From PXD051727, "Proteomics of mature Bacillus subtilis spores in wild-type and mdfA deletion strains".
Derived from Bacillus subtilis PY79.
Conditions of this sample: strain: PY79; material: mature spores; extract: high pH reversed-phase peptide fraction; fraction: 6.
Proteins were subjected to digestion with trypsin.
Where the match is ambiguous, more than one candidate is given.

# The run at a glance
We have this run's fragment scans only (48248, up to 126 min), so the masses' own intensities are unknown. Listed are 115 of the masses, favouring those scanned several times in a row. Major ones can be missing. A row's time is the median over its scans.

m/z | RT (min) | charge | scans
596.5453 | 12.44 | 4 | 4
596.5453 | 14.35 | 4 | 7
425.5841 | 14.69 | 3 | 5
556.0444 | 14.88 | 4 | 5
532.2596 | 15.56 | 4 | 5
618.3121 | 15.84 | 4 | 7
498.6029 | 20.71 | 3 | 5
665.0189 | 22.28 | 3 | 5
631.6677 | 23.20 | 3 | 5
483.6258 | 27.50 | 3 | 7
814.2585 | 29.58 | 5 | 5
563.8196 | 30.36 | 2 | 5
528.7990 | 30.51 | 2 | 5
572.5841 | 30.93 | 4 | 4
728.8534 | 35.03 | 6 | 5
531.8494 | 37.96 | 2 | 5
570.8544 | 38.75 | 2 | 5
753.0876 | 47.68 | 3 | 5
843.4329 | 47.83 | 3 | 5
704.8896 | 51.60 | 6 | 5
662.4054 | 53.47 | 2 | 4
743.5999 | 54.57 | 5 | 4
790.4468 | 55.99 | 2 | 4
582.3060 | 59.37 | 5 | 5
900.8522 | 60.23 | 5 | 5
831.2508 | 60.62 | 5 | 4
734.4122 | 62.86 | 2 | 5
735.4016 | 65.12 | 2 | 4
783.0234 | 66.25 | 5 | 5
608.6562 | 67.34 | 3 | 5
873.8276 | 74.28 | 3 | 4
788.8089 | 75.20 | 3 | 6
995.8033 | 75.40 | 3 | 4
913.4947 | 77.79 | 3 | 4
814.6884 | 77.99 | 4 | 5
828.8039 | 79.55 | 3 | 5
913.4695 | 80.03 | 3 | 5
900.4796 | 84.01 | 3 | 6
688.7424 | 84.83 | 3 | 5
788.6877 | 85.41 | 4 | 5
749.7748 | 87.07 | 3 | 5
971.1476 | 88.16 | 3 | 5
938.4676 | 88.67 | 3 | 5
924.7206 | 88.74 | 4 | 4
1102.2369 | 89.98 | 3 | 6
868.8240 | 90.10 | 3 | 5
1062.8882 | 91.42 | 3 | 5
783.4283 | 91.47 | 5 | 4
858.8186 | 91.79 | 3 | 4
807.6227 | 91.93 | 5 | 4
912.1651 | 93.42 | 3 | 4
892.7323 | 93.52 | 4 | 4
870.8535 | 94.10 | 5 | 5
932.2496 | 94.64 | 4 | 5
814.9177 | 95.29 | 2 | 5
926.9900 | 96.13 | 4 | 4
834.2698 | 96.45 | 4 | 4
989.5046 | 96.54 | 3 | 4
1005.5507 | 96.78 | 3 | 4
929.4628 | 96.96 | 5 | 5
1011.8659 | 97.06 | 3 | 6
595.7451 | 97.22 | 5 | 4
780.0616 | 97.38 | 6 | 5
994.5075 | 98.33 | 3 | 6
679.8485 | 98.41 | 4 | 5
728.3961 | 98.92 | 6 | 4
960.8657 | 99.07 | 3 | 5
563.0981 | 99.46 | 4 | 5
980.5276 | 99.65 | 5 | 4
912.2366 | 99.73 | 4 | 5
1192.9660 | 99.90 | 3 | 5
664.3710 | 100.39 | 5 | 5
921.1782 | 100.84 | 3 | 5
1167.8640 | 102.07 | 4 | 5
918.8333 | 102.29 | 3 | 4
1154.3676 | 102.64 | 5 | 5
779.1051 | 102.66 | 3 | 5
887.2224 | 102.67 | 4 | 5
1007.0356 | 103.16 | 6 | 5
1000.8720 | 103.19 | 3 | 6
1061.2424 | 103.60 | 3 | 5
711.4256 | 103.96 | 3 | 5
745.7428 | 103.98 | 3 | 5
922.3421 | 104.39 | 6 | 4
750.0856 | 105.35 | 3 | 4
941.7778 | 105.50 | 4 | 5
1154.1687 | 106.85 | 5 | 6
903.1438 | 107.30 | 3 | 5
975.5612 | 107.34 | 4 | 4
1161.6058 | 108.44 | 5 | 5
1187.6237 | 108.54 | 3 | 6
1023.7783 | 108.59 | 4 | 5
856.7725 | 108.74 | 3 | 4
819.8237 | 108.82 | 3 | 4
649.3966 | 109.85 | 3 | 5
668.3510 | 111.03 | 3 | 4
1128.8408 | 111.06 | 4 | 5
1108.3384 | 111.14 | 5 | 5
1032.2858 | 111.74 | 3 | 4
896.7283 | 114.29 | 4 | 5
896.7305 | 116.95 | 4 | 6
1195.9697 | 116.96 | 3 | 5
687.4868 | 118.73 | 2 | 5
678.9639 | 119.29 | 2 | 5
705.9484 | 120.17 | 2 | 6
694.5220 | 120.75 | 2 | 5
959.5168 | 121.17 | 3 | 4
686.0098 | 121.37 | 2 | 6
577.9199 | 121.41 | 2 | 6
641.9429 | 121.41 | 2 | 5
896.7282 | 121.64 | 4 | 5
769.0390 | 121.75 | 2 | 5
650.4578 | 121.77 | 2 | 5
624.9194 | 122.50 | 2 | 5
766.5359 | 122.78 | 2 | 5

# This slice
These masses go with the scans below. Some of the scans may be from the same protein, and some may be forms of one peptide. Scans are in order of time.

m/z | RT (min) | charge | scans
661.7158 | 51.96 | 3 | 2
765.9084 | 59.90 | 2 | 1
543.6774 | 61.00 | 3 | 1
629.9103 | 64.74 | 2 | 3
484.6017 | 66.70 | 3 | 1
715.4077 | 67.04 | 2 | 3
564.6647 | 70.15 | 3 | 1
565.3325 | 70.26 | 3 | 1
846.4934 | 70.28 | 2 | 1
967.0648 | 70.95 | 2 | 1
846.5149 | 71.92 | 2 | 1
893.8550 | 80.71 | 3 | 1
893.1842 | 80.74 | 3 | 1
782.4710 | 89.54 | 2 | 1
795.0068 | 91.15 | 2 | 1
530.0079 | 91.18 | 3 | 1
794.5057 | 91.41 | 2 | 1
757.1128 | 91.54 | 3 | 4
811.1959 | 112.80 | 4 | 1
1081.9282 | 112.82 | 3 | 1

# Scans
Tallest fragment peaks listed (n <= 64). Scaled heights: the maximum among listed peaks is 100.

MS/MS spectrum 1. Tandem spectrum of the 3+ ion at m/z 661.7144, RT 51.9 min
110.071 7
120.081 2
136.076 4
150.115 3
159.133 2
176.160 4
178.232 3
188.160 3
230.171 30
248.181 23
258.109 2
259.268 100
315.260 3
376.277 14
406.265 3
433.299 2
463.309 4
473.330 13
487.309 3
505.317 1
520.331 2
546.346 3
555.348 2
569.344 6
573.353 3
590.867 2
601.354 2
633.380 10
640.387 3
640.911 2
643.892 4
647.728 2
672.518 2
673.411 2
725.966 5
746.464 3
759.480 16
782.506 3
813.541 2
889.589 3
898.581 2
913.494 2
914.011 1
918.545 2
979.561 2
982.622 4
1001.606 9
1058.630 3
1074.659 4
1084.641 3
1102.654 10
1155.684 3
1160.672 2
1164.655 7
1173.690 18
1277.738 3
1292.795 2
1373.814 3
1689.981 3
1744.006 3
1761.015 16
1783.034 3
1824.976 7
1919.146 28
Best candidate: (tmt)-GK(tmt)DIETALSM(ox)SK(tmt)
Est. probability: 90%
Next best: -
From: Zinc-dependent sulfurtransferase SufU (sufU, O32163)
Fragment assignments:
230.171,whole tag
1173.690,b7
759.480,b3
376.277,y1
633.380,y4-CH4SO
1102.654,b6
1001.606,b5
463.309,y2
643.892,b8²⁺
1074.659,a6
640.387,p-CH4SO³⁺
746.464,y5-CH4SO
546.346,y3-CH4SO
1155.684,b7-H2O
1084.641,b6-H2O
1373.814,b9
1160.672,y9-CH4SO
918.545,y7-CH4SO

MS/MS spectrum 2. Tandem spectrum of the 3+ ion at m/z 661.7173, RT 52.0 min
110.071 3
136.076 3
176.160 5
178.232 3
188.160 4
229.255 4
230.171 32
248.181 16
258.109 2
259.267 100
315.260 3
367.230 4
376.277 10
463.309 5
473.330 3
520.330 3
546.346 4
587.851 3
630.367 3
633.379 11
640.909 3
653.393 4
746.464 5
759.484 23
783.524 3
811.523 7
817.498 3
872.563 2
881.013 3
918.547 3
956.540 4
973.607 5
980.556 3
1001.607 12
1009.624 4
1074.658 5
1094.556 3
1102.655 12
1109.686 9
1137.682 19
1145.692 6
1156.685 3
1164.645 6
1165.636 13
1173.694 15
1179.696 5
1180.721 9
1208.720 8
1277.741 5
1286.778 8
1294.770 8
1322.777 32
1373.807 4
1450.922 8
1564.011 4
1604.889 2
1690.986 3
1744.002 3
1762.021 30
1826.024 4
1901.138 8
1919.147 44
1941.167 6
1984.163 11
The same precursor as scan 1 and at about the same time. Shared peaks include that scan's b3, b5, b6, b7, b9, y1 and y2.
Best candidate: (tmt)-GK(tmt)DIETALSM(ox)SK(tmt)
Est. probability: 99%
Next best: -
From: Zinc-dependent sulfurtransferase SufU (sufU, O32163)
Fragment assignments:
230.171,whole tag
759.484,b3
1173.694,b7
1102.655,b6
1001.607,b5
633.379,y4-CH4SO
376.277,y1
1286.778,b8
1145.692,a7
1074.658,a6
463.309,y2
746.464,y5-CH4SO
973.607,a5
1373.807,b9
546.346,y3-CH4SO
1094.556,y8-NH3
918.547,y7-CH4SO
817.498,y6-CH4SO
872.563,b4

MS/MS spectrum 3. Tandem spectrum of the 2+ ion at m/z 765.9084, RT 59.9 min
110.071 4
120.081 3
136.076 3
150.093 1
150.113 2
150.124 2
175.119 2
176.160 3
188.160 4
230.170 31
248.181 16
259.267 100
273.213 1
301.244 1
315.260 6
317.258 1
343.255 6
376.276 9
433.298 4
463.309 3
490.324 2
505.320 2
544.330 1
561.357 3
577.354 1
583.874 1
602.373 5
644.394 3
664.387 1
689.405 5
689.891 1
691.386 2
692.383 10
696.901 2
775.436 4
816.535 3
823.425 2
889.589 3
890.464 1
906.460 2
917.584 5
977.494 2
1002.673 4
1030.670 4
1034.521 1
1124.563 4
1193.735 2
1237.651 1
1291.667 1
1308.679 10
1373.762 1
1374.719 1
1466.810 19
Best candidate: (tmt)-IFSDMM(ox)QGK(tmt)
Est. probability: 85%
Next best: -
From: Zinc-dependent sulfurtransferase SufU (sufU, O32163)
Fragment assignments:
230.170,whole tag
692.383,b4
376.276,y1
315.260,a1
343.255,b1
1124.563,y8-CH4SO
433.298,y2
775.436,y5-CH4SO
120.081,F immonium
561.357,y3
644.394,y4-CH4SO
490.324,b2
977.494,y7-CH4SO
823.425,b5
906.460,b6-CH4SO
577.354,b3
1034.521,b7-CH4SO
664.387,a4
544.330,y3-NH3
890.464,y6-CH4SO

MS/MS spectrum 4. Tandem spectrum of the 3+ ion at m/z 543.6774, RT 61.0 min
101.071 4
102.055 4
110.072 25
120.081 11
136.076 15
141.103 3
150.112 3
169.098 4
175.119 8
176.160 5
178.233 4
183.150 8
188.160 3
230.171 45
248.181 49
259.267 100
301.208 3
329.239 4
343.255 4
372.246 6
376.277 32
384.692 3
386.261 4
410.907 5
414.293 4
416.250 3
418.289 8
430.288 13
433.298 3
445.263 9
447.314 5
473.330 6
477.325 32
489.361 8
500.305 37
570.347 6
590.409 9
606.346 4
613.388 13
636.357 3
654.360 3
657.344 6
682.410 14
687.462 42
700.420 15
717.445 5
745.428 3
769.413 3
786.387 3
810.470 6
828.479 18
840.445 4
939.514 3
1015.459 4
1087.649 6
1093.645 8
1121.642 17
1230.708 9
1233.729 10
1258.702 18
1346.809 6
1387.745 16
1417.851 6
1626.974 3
Best candidate: (tmt)-AAQISQLPITK(tmt) with an M+1 precursor
Est. probability: 99%
Next best: -
From: Uncharacterized zinc-type alcohol dehydrogenase-like protein YjmD (yjmD, O35045)
Fragment assignments:
230.171,whole tag
687.462,y4
500.305,b3
376.277,y1
477.325,y2
828.479,b6
700.420,b5
682.410,b5-H2O
613.388,b4
590.409,y3
372.246,b2
810.470,b6-H2O
101.071,Q immonium
301.208,b1

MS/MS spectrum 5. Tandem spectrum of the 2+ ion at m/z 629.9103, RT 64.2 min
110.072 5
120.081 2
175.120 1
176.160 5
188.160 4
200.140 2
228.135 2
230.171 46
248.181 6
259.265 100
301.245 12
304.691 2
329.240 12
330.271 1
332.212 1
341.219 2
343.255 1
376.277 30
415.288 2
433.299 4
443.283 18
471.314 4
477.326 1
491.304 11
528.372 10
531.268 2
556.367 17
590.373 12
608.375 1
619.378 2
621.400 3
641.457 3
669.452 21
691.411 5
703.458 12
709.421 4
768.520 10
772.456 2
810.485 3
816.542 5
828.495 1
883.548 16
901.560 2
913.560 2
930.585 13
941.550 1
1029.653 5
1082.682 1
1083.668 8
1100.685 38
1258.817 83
Best candidate: (tmt)-VNLLVDK(tmt)
Est. probability: 99%
Next best: -
From: Protein phosphatase PrpC (prpC, O34779)
Fragment assignments:
1258.817,p
230.171,whole tag
376.277,y1
669.452,b4
443.283,b2
556.367,b3
883.548,b6
930.585,y6
590.373,y3
703.458,y4
329.240,b1
301.245,a1
491.304,y2
528.372,a3
768.520,b5
816.542,y5
621.400,p-NH3²⁺
641.457,a4
341.219,int. NLL
415.288,a2
913.560,y6-NH3

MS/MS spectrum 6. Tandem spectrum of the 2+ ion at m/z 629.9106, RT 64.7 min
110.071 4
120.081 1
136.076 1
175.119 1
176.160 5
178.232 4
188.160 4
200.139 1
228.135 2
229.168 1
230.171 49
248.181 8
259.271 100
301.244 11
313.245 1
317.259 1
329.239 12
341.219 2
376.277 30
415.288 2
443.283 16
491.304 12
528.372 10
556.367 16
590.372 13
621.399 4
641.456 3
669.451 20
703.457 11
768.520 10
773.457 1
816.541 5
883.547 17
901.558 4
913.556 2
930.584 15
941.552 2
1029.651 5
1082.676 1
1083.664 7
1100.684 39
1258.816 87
Same precursor as scan 5. Recurring here: scan 5's b5, b6, y1, y2, y3, y4, y5 and y6.
Best candidate: (tmt)-VNLLVDK(tmt)
Est. probability: 99%
Next best: -
From: Protein phosphatase PrpC (prpC, O34779)
Fragment assignments:
1258.816,p
230.171,whole tag
376.277,y1
669.451,b4
883.547,b6
556.367,b3
443.283,b2
930.584,y6
590.372,y3
329.239,b1
491.304,y2
703.457,y4
301.244,a1
768.520,b5
528.372,a3
816.541,y5
621.399,p-NH3²⁺
641.456,a4
415.288,a2
341.219,int. NLL
913.556,y6-NH3

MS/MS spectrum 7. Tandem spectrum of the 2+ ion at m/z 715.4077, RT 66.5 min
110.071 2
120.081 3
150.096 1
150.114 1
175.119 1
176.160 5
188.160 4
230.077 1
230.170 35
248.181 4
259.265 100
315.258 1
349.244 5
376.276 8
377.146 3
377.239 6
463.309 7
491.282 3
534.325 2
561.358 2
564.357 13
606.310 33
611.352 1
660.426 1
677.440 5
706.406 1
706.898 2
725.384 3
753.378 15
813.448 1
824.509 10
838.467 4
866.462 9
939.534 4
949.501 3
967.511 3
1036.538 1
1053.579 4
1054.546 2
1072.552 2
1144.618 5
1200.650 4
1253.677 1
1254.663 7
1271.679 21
Best candidate: (tmt)-FNDFITSK(tmt)
Est. probability: 99%
Next best: -
From: 6,7-dimethyl-8-ribityllumazine synthase (ribH, P11998)
Fragment assignments:
230.170,whole tag
606.310,b3
753.378,b4
564.357,y3
824.509,y5
866.462,b5
376.276,y1
463.309,y2
377.239,b1
349.244,a1
677.440,y4
838.467,a5
1053.579,y7
939.534,y6
491.282,b2
725.384,a4
377.146,int. NDF
949.501,b6-H2O
967.511,b6
120.081,F immonium
706.898,p-NH3²⁺
1054.546,b7
706.406,p-H2O²⁺
1036.538,b7-H2O

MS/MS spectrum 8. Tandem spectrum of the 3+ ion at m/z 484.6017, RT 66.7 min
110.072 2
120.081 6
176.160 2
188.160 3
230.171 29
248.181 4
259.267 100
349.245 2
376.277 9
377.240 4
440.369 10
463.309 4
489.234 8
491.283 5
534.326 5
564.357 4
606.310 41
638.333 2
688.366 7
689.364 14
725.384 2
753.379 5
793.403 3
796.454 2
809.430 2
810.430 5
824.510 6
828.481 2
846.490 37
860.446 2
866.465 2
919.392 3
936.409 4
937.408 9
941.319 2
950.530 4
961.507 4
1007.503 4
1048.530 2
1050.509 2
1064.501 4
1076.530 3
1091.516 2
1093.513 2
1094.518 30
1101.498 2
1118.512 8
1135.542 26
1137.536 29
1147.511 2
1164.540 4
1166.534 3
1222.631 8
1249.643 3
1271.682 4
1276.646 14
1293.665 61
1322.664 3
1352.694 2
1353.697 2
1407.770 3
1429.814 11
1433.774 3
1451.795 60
Best candidate: unidentified

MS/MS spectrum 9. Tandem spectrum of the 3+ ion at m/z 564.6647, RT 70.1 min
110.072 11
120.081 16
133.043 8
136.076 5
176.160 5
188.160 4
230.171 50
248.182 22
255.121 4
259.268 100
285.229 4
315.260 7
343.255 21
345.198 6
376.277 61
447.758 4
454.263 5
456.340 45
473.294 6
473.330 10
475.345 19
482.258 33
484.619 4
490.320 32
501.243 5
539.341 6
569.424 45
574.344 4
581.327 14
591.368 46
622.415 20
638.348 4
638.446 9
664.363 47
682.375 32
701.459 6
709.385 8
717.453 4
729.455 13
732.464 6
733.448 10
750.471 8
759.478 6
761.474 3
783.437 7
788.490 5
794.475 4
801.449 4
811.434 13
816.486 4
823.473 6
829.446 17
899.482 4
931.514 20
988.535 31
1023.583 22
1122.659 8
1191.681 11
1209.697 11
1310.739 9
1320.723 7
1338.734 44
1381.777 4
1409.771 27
Best candidate: (tmt)-LLLC(cam)SDGLTNK(tmt)
Est. probability: 99%
Next best: -
From: Protein phosphatase PrpC (prpC, O34779)
Fragment assignments:
376.277,y1
230.171,whole tag
591.368,y3
569.424,b3
456.340,b2
490.320,y2
988.535,b7
343.255,b1
931.514,b6
729.455,b4
133.043,C(cam) immonium
315.260,a1
473.294,y2-NH3
701.459,a4
788.490,a5
574.344,y3-NH3
816.486,b5
761.474,y5

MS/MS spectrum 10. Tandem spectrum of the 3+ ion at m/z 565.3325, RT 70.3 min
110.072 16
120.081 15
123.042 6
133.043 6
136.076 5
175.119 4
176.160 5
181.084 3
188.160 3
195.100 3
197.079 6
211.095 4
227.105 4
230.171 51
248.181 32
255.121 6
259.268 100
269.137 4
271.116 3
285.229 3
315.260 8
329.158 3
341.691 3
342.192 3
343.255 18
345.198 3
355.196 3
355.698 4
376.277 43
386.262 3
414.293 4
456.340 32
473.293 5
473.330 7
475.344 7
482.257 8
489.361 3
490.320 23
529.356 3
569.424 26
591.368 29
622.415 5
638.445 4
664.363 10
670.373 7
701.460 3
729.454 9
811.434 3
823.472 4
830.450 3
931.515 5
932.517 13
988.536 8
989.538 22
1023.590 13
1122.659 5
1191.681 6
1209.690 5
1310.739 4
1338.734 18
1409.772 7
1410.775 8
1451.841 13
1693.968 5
Best candidate: (tmt)-LLLC(cam)SDGLTNK(tmt) with an M+2 precursor
Est. probability: 99%
Next best: -
From: Protein phosphatase PrpC (prpC, O34779)
Fragment assignments:
230.171,whole tag
376.277,y1
456.340,b2
591.368,y3
569.424,b3
490.320,y2
989.538,b7 M+1
343.255,b1
932.517,b6 M+1
729.454,b4
315.260,a1
988.536,b7
133.043,C(cam) immonium
931.515,b6
473.293,y2-NH3
701.460,a4

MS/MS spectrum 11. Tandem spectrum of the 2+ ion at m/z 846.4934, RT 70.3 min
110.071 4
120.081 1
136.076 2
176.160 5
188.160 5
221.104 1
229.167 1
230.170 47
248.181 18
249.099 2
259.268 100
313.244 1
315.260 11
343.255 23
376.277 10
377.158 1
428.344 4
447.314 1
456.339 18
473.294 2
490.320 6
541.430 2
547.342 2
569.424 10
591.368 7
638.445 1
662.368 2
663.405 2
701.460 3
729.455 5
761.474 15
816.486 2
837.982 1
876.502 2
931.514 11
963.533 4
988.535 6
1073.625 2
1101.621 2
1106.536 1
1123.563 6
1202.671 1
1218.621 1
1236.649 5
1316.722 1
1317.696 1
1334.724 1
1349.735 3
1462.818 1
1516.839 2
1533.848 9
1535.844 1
Same neutral mass as scan 9, in a different charge state and at about the same time. The peaks in common include scan 9's b4, b5, b6, b7, y1, y2, y3 and y5.
Best candidate: (tmt)-LLLC(cam)SDGLTNK(tmt)
Est. probability: 99%
Next best: -
From: Protein phosphatase PrpC (prpC, O34779)
Fragment assignments:
230.170,whole tag
343.255,b1
456.339,b2
761.474,y5
931.514,b6
315.260,a1
376.277,y1
569.424,b3
591.368,y3
490.320,y2
1123.563,y8
988.535,b7
1236.649,y9
729.455,b4
963.533,y7
428.344,a2
1349.735,y10
701.460,a4
1101.621,b8
876.502,y6
1073.625,a8
541.430,a3
473.294,y2-NH3
816.486,b5
1202.671,b9
1106.536,y8-NH3
837.982,p-NH3²⁺
1316.722,b10

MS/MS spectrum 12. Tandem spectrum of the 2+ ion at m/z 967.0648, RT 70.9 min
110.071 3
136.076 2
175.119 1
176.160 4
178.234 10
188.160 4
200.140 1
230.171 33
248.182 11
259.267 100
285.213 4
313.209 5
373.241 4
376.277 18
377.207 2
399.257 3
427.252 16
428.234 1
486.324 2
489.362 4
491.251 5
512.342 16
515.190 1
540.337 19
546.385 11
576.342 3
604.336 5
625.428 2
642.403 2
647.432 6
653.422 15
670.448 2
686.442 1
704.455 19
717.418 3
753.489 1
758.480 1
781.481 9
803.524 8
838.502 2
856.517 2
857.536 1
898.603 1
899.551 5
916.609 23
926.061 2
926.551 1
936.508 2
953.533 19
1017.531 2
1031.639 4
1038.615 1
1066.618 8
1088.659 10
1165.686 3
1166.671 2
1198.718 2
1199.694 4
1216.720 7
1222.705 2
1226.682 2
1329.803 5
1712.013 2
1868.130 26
Best candidate: (tmt)-M(ox)NIIQGN(deam)LVGTGLK(tmt)
Est. probability: 99%
Next best: -
From: 6,7-dimethyl-8-ribityllumazine synthase (ribH, P11998)
Fragment assignments:
230.171,whole tag
916.609,y7
540.337,b3-CH4SO
704.455,y5
953.533,b7-CH4SO
376.277,y1
427.252,b2-CH4SO
653.422,b4-CH4SO
546.385,y3
1088.659,y9
781.481,b5-CH4SO
803.524,y6
1066.618,b8-CH4SO
1216.720,y10
647.432,y4
604.336,b3
491.251,b2
1329.803,y11
1199.694,y10-NH3
489.362,y2
1031.639,y8
1165.686,b9-CH4SO
576.342,a3
717.418,b4
838.502,b6-CH4SO
1017.531,b7
1222.705,b10-CH4SO
377.207,b1
898.603,y7-H2O
686.442,y5-H2O

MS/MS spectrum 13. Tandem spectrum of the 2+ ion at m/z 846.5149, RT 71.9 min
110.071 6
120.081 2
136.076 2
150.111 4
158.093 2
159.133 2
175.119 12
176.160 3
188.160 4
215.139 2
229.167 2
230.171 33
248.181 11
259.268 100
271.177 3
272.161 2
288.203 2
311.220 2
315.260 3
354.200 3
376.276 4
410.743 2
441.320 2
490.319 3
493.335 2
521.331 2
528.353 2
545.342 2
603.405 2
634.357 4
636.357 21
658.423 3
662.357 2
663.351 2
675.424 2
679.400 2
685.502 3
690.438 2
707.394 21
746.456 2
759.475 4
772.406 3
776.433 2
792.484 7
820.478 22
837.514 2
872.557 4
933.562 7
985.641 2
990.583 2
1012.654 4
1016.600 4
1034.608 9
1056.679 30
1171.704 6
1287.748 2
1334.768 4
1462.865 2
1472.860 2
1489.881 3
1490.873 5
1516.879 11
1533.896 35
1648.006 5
Best candidate: K(tmt)YDAIITLGTVIR
Est. probability: 80%
Next best: (tmt)-KYDAIITLGTVIR (15%)
Same sequence; the site is what is uncertain.
From: 6,7-dimethyl-8-ribityllumazine synthase (ribH, P11998)
Fragment assignments (top candidate):
230.171,whole tag
1056.679,y10
820.478,b5
636.357,b3
707.394,b4
175.119,y1
1034.608,b7
792.484,a5
933.562,b6
1171.704,y11
872.557,y8
1016.600,b7-H2O
1334.768,y12
759.475,y7
271.177,y2-NH3
658.423,y6
985.641,y9
545.342,y5
521.331,b2
493.335,a2
158.093,y1-NH3
288.203,y2
136.076,Y immonium
837.514,p-H2O²⁺
679.400,a4
1287.748,b10-H2O
272.161,int. TLG

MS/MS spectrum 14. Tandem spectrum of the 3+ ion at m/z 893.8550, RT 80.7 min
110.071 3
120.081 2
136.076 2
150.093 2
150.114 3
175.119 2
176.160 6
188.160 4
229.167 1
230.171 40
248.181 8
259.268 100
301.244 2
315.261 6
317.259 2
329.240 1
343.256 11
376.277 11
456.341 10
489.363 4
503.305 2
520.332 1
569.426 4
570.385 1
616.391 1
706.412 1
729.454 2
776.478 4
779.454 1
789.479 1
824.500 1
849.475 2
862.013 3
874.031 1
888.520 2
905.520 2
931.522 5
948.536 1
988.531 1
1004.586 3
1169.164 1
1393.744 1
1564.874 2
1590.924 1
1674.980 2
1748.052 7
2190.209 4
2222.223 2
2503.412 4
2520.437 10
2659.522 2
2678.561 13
Best candidate: (tmt)-LLLC(cam)SDGLTNK(tmt)VEGTELK(tmt) with an M+2 precursor
Est. probability: 98%
Next best: -
From: Protein phosphatase PrpC (prpC, O34779)
Fragment assignments:
230.171,whole tag
343.256,b1
376.277,y1
456.341,b2
315.261,a1
931.522,b6
489.363,y2
776.478,y5
569.426,b3
1004.586,y7
905.520,y6
2222.223,y16
729.454,b4
874.031,y12²⁺
988.531,b7

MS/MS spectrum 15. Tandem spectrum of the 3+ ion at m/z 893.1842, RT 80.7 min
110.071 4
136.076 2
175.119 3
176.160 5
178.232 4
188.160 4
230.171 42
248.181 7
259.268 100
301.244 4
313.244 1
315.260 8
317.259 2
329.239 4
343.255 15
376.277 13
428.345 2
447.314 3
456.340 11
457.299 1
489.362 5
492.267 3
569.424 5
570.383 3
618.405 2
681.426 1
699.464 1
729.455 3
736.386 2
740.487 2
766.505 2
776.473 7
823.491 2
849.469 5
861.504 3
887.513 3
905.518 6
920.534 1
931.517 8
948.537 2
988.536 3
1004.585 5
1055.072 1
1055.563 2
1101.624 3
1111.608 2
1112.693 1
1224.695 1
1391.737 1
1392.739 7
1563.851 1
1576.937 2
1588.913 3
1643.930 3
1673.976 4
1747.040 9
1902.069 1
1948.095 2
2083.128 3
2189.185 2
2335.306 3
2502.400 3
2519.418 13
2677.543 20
Relative to scan 9, the neutral mass is about 985.56 Da heavier. Shared peaks include that scan's b1, b2, b3, b4, b6, b7 and y1. Shifted by that mass: scan 9's y3 to 1576.937 (y10 here), y5 to 1747.040 (y12 here).
Best candidate: (tmt)-LLLC(cam)SDGLTNK(tmt)VEGTELK(tmt)
Est. probability: 99%
Next best: -
From: Protein phosphatase PrpC (prpC, O34779)
Fragment assignments:
230.171,whole tag
2677.543,p
343.255,b1
376.277,y1
456.340,b2
1747.040,y12
315.260,a1
931.517,b6
776.473,y5
905.518,y6
569.424,b3
489.362,y2
1004.585,y7
1673.976,b11
988.536,b7
887.513,p-NH3³⁺
1101.624,b8
729.455,b4
2335.306,y17
1576.937,y10
1111.608,y16²⁺
428.345,a2
2189.185,b16
618.405,y3
1902.069,b13
1055.072,y15²⁺
681.426,y8²⁺

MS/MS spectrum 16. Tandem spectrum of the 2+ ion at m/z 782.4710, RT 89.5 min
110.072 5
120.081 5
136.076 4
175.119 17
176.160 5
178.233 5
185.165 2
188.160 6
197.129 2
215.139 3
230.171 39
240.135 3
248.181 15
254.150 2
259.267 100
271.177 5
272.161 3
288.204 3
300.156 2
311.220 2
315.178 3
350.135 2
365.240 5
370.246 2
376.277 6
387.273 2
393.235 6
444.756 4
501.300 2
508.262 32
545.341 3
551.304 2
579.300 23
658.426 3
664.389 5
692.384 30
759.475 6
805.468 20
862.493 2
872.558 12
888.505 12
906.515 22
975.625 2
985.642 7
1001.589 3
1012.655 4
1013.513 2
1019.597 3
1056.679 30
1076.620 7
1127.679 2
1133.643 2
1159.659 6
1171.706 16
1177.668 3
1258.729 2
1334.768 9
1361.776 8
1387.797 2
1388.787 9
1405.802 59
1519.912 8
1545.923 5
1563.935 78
Best candidate: (tmt)-YDAIITLGTVIR
Est. probability: 99%
Next best: -
From: 6,7-dimethyl-8-ribityllumazine synthase (ribH, P11998)
Fragment assignments:
1563.935,p
230.171,whole tag
508.262,b2
1056.679,y10
692.384,b4
579.300,b3
906.515,b6
805.468,b5
175.119,y1
1171.706,y11
888.505,b6-H2O
872.558,y8
985.642,y9
1076.620,b8
1159.659,b9-H2O
759.475,y7
393.235,b1
271.177,y2-NH3
365.240,a1
664.389,a4
136.076,Y immonium
1177.668,b9
545.341,y5
658.426,y6
1019.597,b7
288.204,y2
272.161,int. TLG
1001.589,b7-H2O
215.139,int. IT
551.304,a3
197.129,int. IT-H2O
254.150,int. TLG-H2O
1258.729,b10-H2O
300.156,int. DAI
387.273,y3
370.246,y3-NH3

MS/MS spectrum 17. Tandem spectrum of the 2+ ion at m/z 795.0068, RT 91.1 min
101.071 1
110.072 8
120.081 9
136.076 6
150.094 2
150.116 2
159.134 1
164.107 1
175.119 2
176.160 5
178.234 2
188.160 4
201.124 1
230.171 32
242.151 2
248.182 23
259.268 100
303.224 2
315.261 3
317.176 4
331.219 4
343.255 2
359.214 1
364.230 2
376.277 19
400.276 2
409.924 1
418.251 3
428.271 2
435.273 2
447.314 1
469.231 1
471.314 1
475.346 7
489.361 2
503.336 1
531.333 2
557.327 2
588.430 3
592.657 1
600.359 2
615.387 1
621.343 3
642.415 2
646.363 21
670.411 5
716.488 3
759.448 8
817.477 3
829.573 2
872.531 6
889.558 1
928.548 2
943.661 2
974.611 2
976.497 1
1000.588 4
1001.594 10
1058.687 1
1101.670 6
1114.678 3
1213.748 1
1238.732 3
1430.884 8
Best candidate: (tmt)-TSLDILQIVK(tmt) with an M+1 precursor
Est. probability: 99%
Next best: -
From: Uncharacterized UDP-glucosyltransferase YdhE (ydhE, O05496)
Fragment assignments:
230.171,whole tag
646.363,b4
376.277,y1
1001.594,b7 M+1
759.448,b5
475.346,y2
872.531,b6
331.219,b1
1000.588,b7
418.251,b2
588.430,y3
716.488,y4
829.573,y5
531.333,b3
303.224,a1
101.071,Q immonium
503.336,a3

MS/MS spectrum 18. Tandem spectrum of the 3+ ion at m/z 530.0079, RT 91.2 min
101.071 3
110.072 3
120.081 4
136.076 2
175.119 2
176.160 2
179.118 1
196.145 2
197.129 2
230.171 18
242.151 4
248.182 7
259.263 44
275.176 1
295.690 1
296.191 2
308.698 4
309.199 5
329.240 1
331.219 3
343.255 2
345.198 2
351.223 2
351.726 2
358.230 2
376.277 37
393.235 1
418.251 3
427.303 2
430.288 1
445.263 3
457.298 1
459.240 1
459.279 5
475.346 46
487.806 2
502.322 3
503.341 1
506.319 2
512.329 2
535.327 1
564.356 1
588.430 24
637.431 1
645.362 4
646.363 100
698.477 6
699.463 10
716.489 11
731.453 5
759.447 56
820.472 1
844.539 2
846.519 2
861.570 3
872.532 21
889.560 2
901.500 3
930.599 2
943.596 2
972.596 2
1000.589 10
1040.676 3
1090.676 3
Best candidate: (tmt)-TSLDILQIVK(tmt)
Est. probability: 99%
Next best: -
From: Uncharacterized UDP-glucosyltransferase YdhE (ydhE, O05496)
Fragment assignments:
646.363,b4
759.447,b5
475.346,y2
376.277,y1
588.430,y3
872.532,b6
230.171,whole tag
716.489,y4
699.463,y4-NH3
1000.589,b7
698.477,y4-H2O
731.453,a5
242.151,int. LQ
101.071,Q immonium
331.219,b1
418.251,b2
844.539,a6
972.596,a7
503.341,a3

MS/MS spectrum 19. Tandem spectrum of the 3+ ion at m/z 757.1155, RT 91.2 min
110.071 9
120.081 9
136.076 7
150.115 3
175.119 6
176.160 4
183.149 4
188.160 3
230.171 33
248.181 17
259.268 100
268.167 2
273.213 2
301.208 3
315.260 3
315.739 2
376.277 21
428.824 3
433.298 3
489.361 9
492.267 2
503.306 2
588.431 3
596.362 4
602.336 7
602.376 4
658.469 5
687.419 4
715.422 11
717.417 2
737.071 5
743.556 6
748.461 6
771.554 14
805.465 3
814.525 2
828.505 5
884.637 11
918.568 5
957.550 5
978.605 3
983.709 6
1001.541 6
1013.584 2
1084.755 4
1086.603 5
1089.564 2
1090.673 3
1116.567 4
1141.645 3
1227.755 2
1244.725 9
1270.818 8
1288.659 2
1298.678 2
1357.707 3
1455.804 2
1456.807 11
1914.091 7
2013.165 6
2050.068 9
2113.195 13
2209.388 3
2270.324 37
Best candidate: (tmt)-GDTVLIQGAGPIGIC(cam)VLK(tmt)
Est. probability: 90%
Next best: -
From: Uncharacterized zinc-type alcohol dehydrogenase-like protein YjmD (yjmD, O35045)
Fragment assignments:
230.171,whole tag
376.277,y1
715.422,b5
489.361,y2
602.336,b4
748.461,y4
828.505,b6
918.568,y6
1141.645,b10
588.431,y3
1013.584,b8

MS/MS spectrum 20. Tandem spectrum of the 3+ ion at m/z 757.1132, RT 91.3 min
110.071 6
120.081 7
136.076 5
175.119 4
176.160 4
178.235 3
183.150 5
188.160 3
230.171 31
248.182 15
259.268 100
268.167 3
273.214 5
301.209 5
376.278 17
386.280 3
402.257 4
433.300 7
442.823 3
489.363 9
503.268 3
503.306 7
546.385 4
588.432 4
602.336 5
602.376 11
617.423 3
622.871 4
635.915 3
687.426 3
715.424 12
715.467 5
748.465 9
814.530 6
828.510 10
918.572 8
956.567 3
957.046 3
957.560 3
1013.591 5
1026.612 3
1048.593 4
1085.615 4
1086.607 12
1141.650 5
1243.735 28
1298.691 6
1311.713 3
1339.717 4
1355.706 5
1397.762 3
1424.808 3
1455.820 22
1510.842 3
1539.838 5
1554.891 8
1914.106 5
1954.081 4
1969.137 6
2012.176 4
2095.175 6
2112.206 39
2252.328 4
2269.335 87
Same precursor as scan 19 and at about the same time. The peaks in common include scan 19's b6, b8, b10, y1, y2, y3, y4 and y6.
Best candidate: (tmt)-GDTVLIQGAGPIGIC(cam)VLK(tmt)
Est. probability: 90%
Next best: -
From: Uncharacterized zinc-type alcohol dehydrogenase-like protein YjmD (yjmD, O35045)
Fragment assignments:
230.171,whole tag
376.278,y1
715.424,b5
828.510,b6
489.363,y2
748.465,y4
918.572,y6
1013.591,b8
602.336,b4
1141.650,b10
588.432,y3
503.268,b3
687.426,a5
956.567,b7

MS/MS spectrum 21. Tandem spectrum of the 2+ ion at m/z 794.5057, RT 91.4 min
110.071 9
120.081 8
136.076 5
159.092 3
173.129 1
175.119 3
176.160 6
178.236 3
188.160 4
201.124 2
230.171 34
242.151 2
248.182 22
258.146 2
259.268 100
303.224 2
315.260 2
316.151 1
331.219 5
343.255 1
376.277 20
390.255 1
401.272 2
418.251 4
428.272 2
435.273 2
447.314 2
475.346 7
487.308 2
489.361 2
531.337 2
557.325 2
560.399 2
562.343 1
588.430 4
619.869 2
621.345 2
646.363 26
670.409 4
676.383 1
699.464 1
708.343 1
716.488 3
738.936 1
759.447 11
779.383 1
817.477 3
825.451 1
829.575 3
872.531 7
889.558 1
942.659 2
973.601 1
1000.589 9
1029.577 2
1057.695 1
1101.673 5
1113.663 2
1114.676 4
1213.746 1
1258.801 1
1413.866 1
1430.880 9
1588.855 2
The same neutral mass as scan 18, in a different charge state and at about the same time. Recurring here: that scan's b4, b5, b6, b7, y1, y2, y3 and y4.
Best candidate: (tmt)-TSLDILQIVK(tmt)
Est. probability: 99%
Next best: -
From: Uncharacterized UDP-glucosyltransferase YdhE (ydhE, O05496)
Fragment assignments:
230.171,whole tag
646.363,b4
376.277,y1
759.447,b5
1000.589,b7
475.346,y2
872.531,b6
331.219,b1
588.430,y3
418.251,b2
716.488,y4
829.575,y5
303.224,a1
942.659,y6
531.337,b3
699.464,y4-NH3
390.255,a2
316.151,int. SLD
1057.695,y7

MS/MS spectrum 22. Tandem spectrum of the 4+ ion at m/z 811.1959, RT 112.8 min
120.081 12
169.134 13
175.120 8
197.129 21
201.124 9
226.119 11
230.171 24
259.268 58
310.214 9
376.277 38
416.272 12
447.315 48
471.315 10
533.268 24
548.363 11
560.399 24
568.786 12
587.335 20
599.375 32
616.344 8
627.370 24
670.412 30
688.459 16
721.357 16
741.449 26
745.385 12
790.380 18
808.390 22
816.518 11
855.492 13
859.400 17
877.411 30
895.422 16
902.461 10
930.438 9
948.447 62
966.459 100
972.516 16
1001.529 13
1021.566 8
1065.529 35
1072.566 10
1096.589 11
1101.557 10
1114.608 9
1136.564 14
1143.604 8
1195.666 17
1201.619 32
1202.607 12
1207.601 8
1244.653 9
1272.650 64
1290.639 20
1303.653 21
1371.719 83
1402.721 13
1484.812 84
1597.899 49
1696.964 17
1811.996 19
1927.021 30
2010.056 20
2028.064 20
Best candidate: (tmt)-GIAQAANTTGVPVIFGIVTTENIEQAIER
Est. probability: 99%
Next best: -
From: 6,7-dimethyl-8-ribityllumazine synthase (ribH, P11998)
Fragment assignments:
599.375,b4
670.412,b5
741.449,b6
230.171,whole tag
1303.653,y11
1195.666,b11-H2O
972.516,y8
1402.721,y12
855.492,b7
120.081,F immonium
745.385,y6
1202.607,y10
471.315,b3
1101.557,y9
1114.608,b10
175.120,y1
616.344,y5

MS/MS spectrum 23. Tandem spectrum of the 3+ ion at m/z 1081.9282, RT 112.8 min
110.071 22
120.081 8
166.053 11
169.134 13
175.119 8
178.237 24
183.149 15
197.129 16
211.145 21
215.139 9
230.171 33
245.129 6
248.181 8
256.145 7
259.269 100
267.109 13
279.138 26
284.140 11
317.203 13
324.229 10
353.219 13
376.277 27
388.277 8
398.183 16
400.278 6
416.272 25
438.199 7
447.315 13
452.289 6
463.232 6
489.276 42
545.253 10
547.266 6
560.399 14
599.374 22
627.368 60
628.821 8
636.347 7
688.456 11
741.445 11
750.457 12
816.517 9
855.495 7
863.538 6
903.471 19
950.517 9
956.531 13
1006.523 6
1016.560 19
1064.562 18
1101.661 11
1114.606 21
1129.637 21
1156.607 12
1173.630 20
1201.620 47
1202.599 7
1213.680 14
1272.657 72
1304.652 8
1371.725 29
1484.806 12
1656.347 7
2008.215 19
Best candidate: (tmt)-GIAQAANTTGVPVIFGIVTTENIEQAIER with an M+2 precursor
Est. probability: 90%
Next best: -
From: 6,7-dimethyl-8-ribityllumazine synthase (ribH, P11998)
Fragment assignments:
230.171,whole tag
599.374,b4
1114.606,b10
1213.680,b11
956.531,b8
741.445,b6
120.081,F immonium
175.119,y1
855.495,b7
1202.599,y10
1006.523,y18-NH3²⁺
400.278,b2

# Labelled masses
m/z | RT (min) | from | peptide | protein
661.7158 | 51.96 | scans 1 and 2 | (tmt)-GK(tmt)DIETALSM(ox)SK(tmt) | sufU
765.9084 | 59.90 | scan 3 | (tmt)-IFSDMM(ox)QGK(tmt) | sufU
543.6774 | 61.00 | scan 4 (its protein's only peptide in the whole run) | (tmt)-AAQISQLPITK(tmt) with an M+1 precursor | yjmD (rests on one peptide)
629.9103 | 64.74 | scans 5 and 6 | (tmt)-VNLLVDK(tmt) | prpC
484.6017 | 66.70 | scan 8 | unlabelled | -
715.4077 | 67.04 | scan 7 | (tmt)-FNDFITSK(tmt) | ribH
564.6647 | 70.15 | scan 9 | (tmt)-LLLC(cam)SDGLTNK(tmt) | prpC
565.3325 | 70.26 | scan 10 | (tmt)-LLLC(cam)SDGLTNK(tmt) with an M+2 precursor | prpC
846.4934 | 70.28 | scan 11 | (tmt)-LLLC(cam)SDGLTNK(tmt) | prpC
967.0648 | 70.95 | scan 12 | (tmt)-M(ox)NIIQGN(deam)LVGTGLK(tmt) | ribH
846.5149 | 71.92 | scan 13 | K(tmt)YDAIITLGTVIR (site uncertain) | ribH
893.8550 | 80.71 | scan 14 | (tmt)-LLLC(cam)SDGLTNK(tmt)VEGTELK(tmt) with an M+2 precursor | prpC
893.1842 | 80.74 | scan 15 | (tmt)-LLLC(cam)SDGLTNK(tmt)VEGTELK(tmt) | prpC
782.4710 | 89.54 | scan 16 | (tmt)-YDAIITLGTVIR | ribH
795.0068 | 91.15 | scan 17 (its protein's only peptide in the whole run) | (tmt)-TSLDILQIVK(tmt) with an M+1 precursor | ydhE (rests on one peptide)
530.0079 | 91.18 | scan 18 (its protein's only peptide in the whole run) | (tmt)-TSLDILQIVK(tmt) | ydhE (rests on one peptide)
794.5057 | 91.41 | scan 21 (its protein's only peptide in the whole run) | (tmt)-TSLDILQIVK(tmt) | ydhE (rests on one peptide)
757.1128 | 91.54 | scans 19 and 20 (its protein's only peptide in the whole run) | (tmt)-GDTVLIQGAGPIGIC(cam)VLK(tmt) | yjmD (rests on one peptide)
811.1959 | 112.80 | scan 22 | (tmt)-GIAQAANTTGVPVIFGIVTTENIEQAIER | ribH
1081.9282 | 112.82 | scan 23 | (tmt)-GIAQAANTTGVPVIFGIVTTENIEQAIER with an M+2 precursor | ribH

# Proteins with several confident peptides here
- Scans 1, 2 and 3: 2 peptides of Zinc-dependent sulfurtransferase SufU (sufU, O32163). These scans cover residues 82-102 of its 147 residues.
- Scans 4, 19 and 20: 2 peptides of Uncharacterized zinc-type alcohol dehydrogenase-like protein YjmD (yjmD, O35045). These scans cover residues 162-179 and 265-275 of its 339 residues.
- Scans 5, 6, 9, 10, 11, 14 and 15: 3 peptides of Protein phosphatase PrpC (prpC, O34779). These scans cover residues 190-207 and 220-226 of its 254 residues.
- Scans 7, 12, 13, 16, 22 and 23: 5 peptides of 6,7-dimethyl-8-ribityllumazine synthase (ribH, P11998). These scans cover residues 1-14, 22-29, 71-83 and 99-127 of its 154 residues.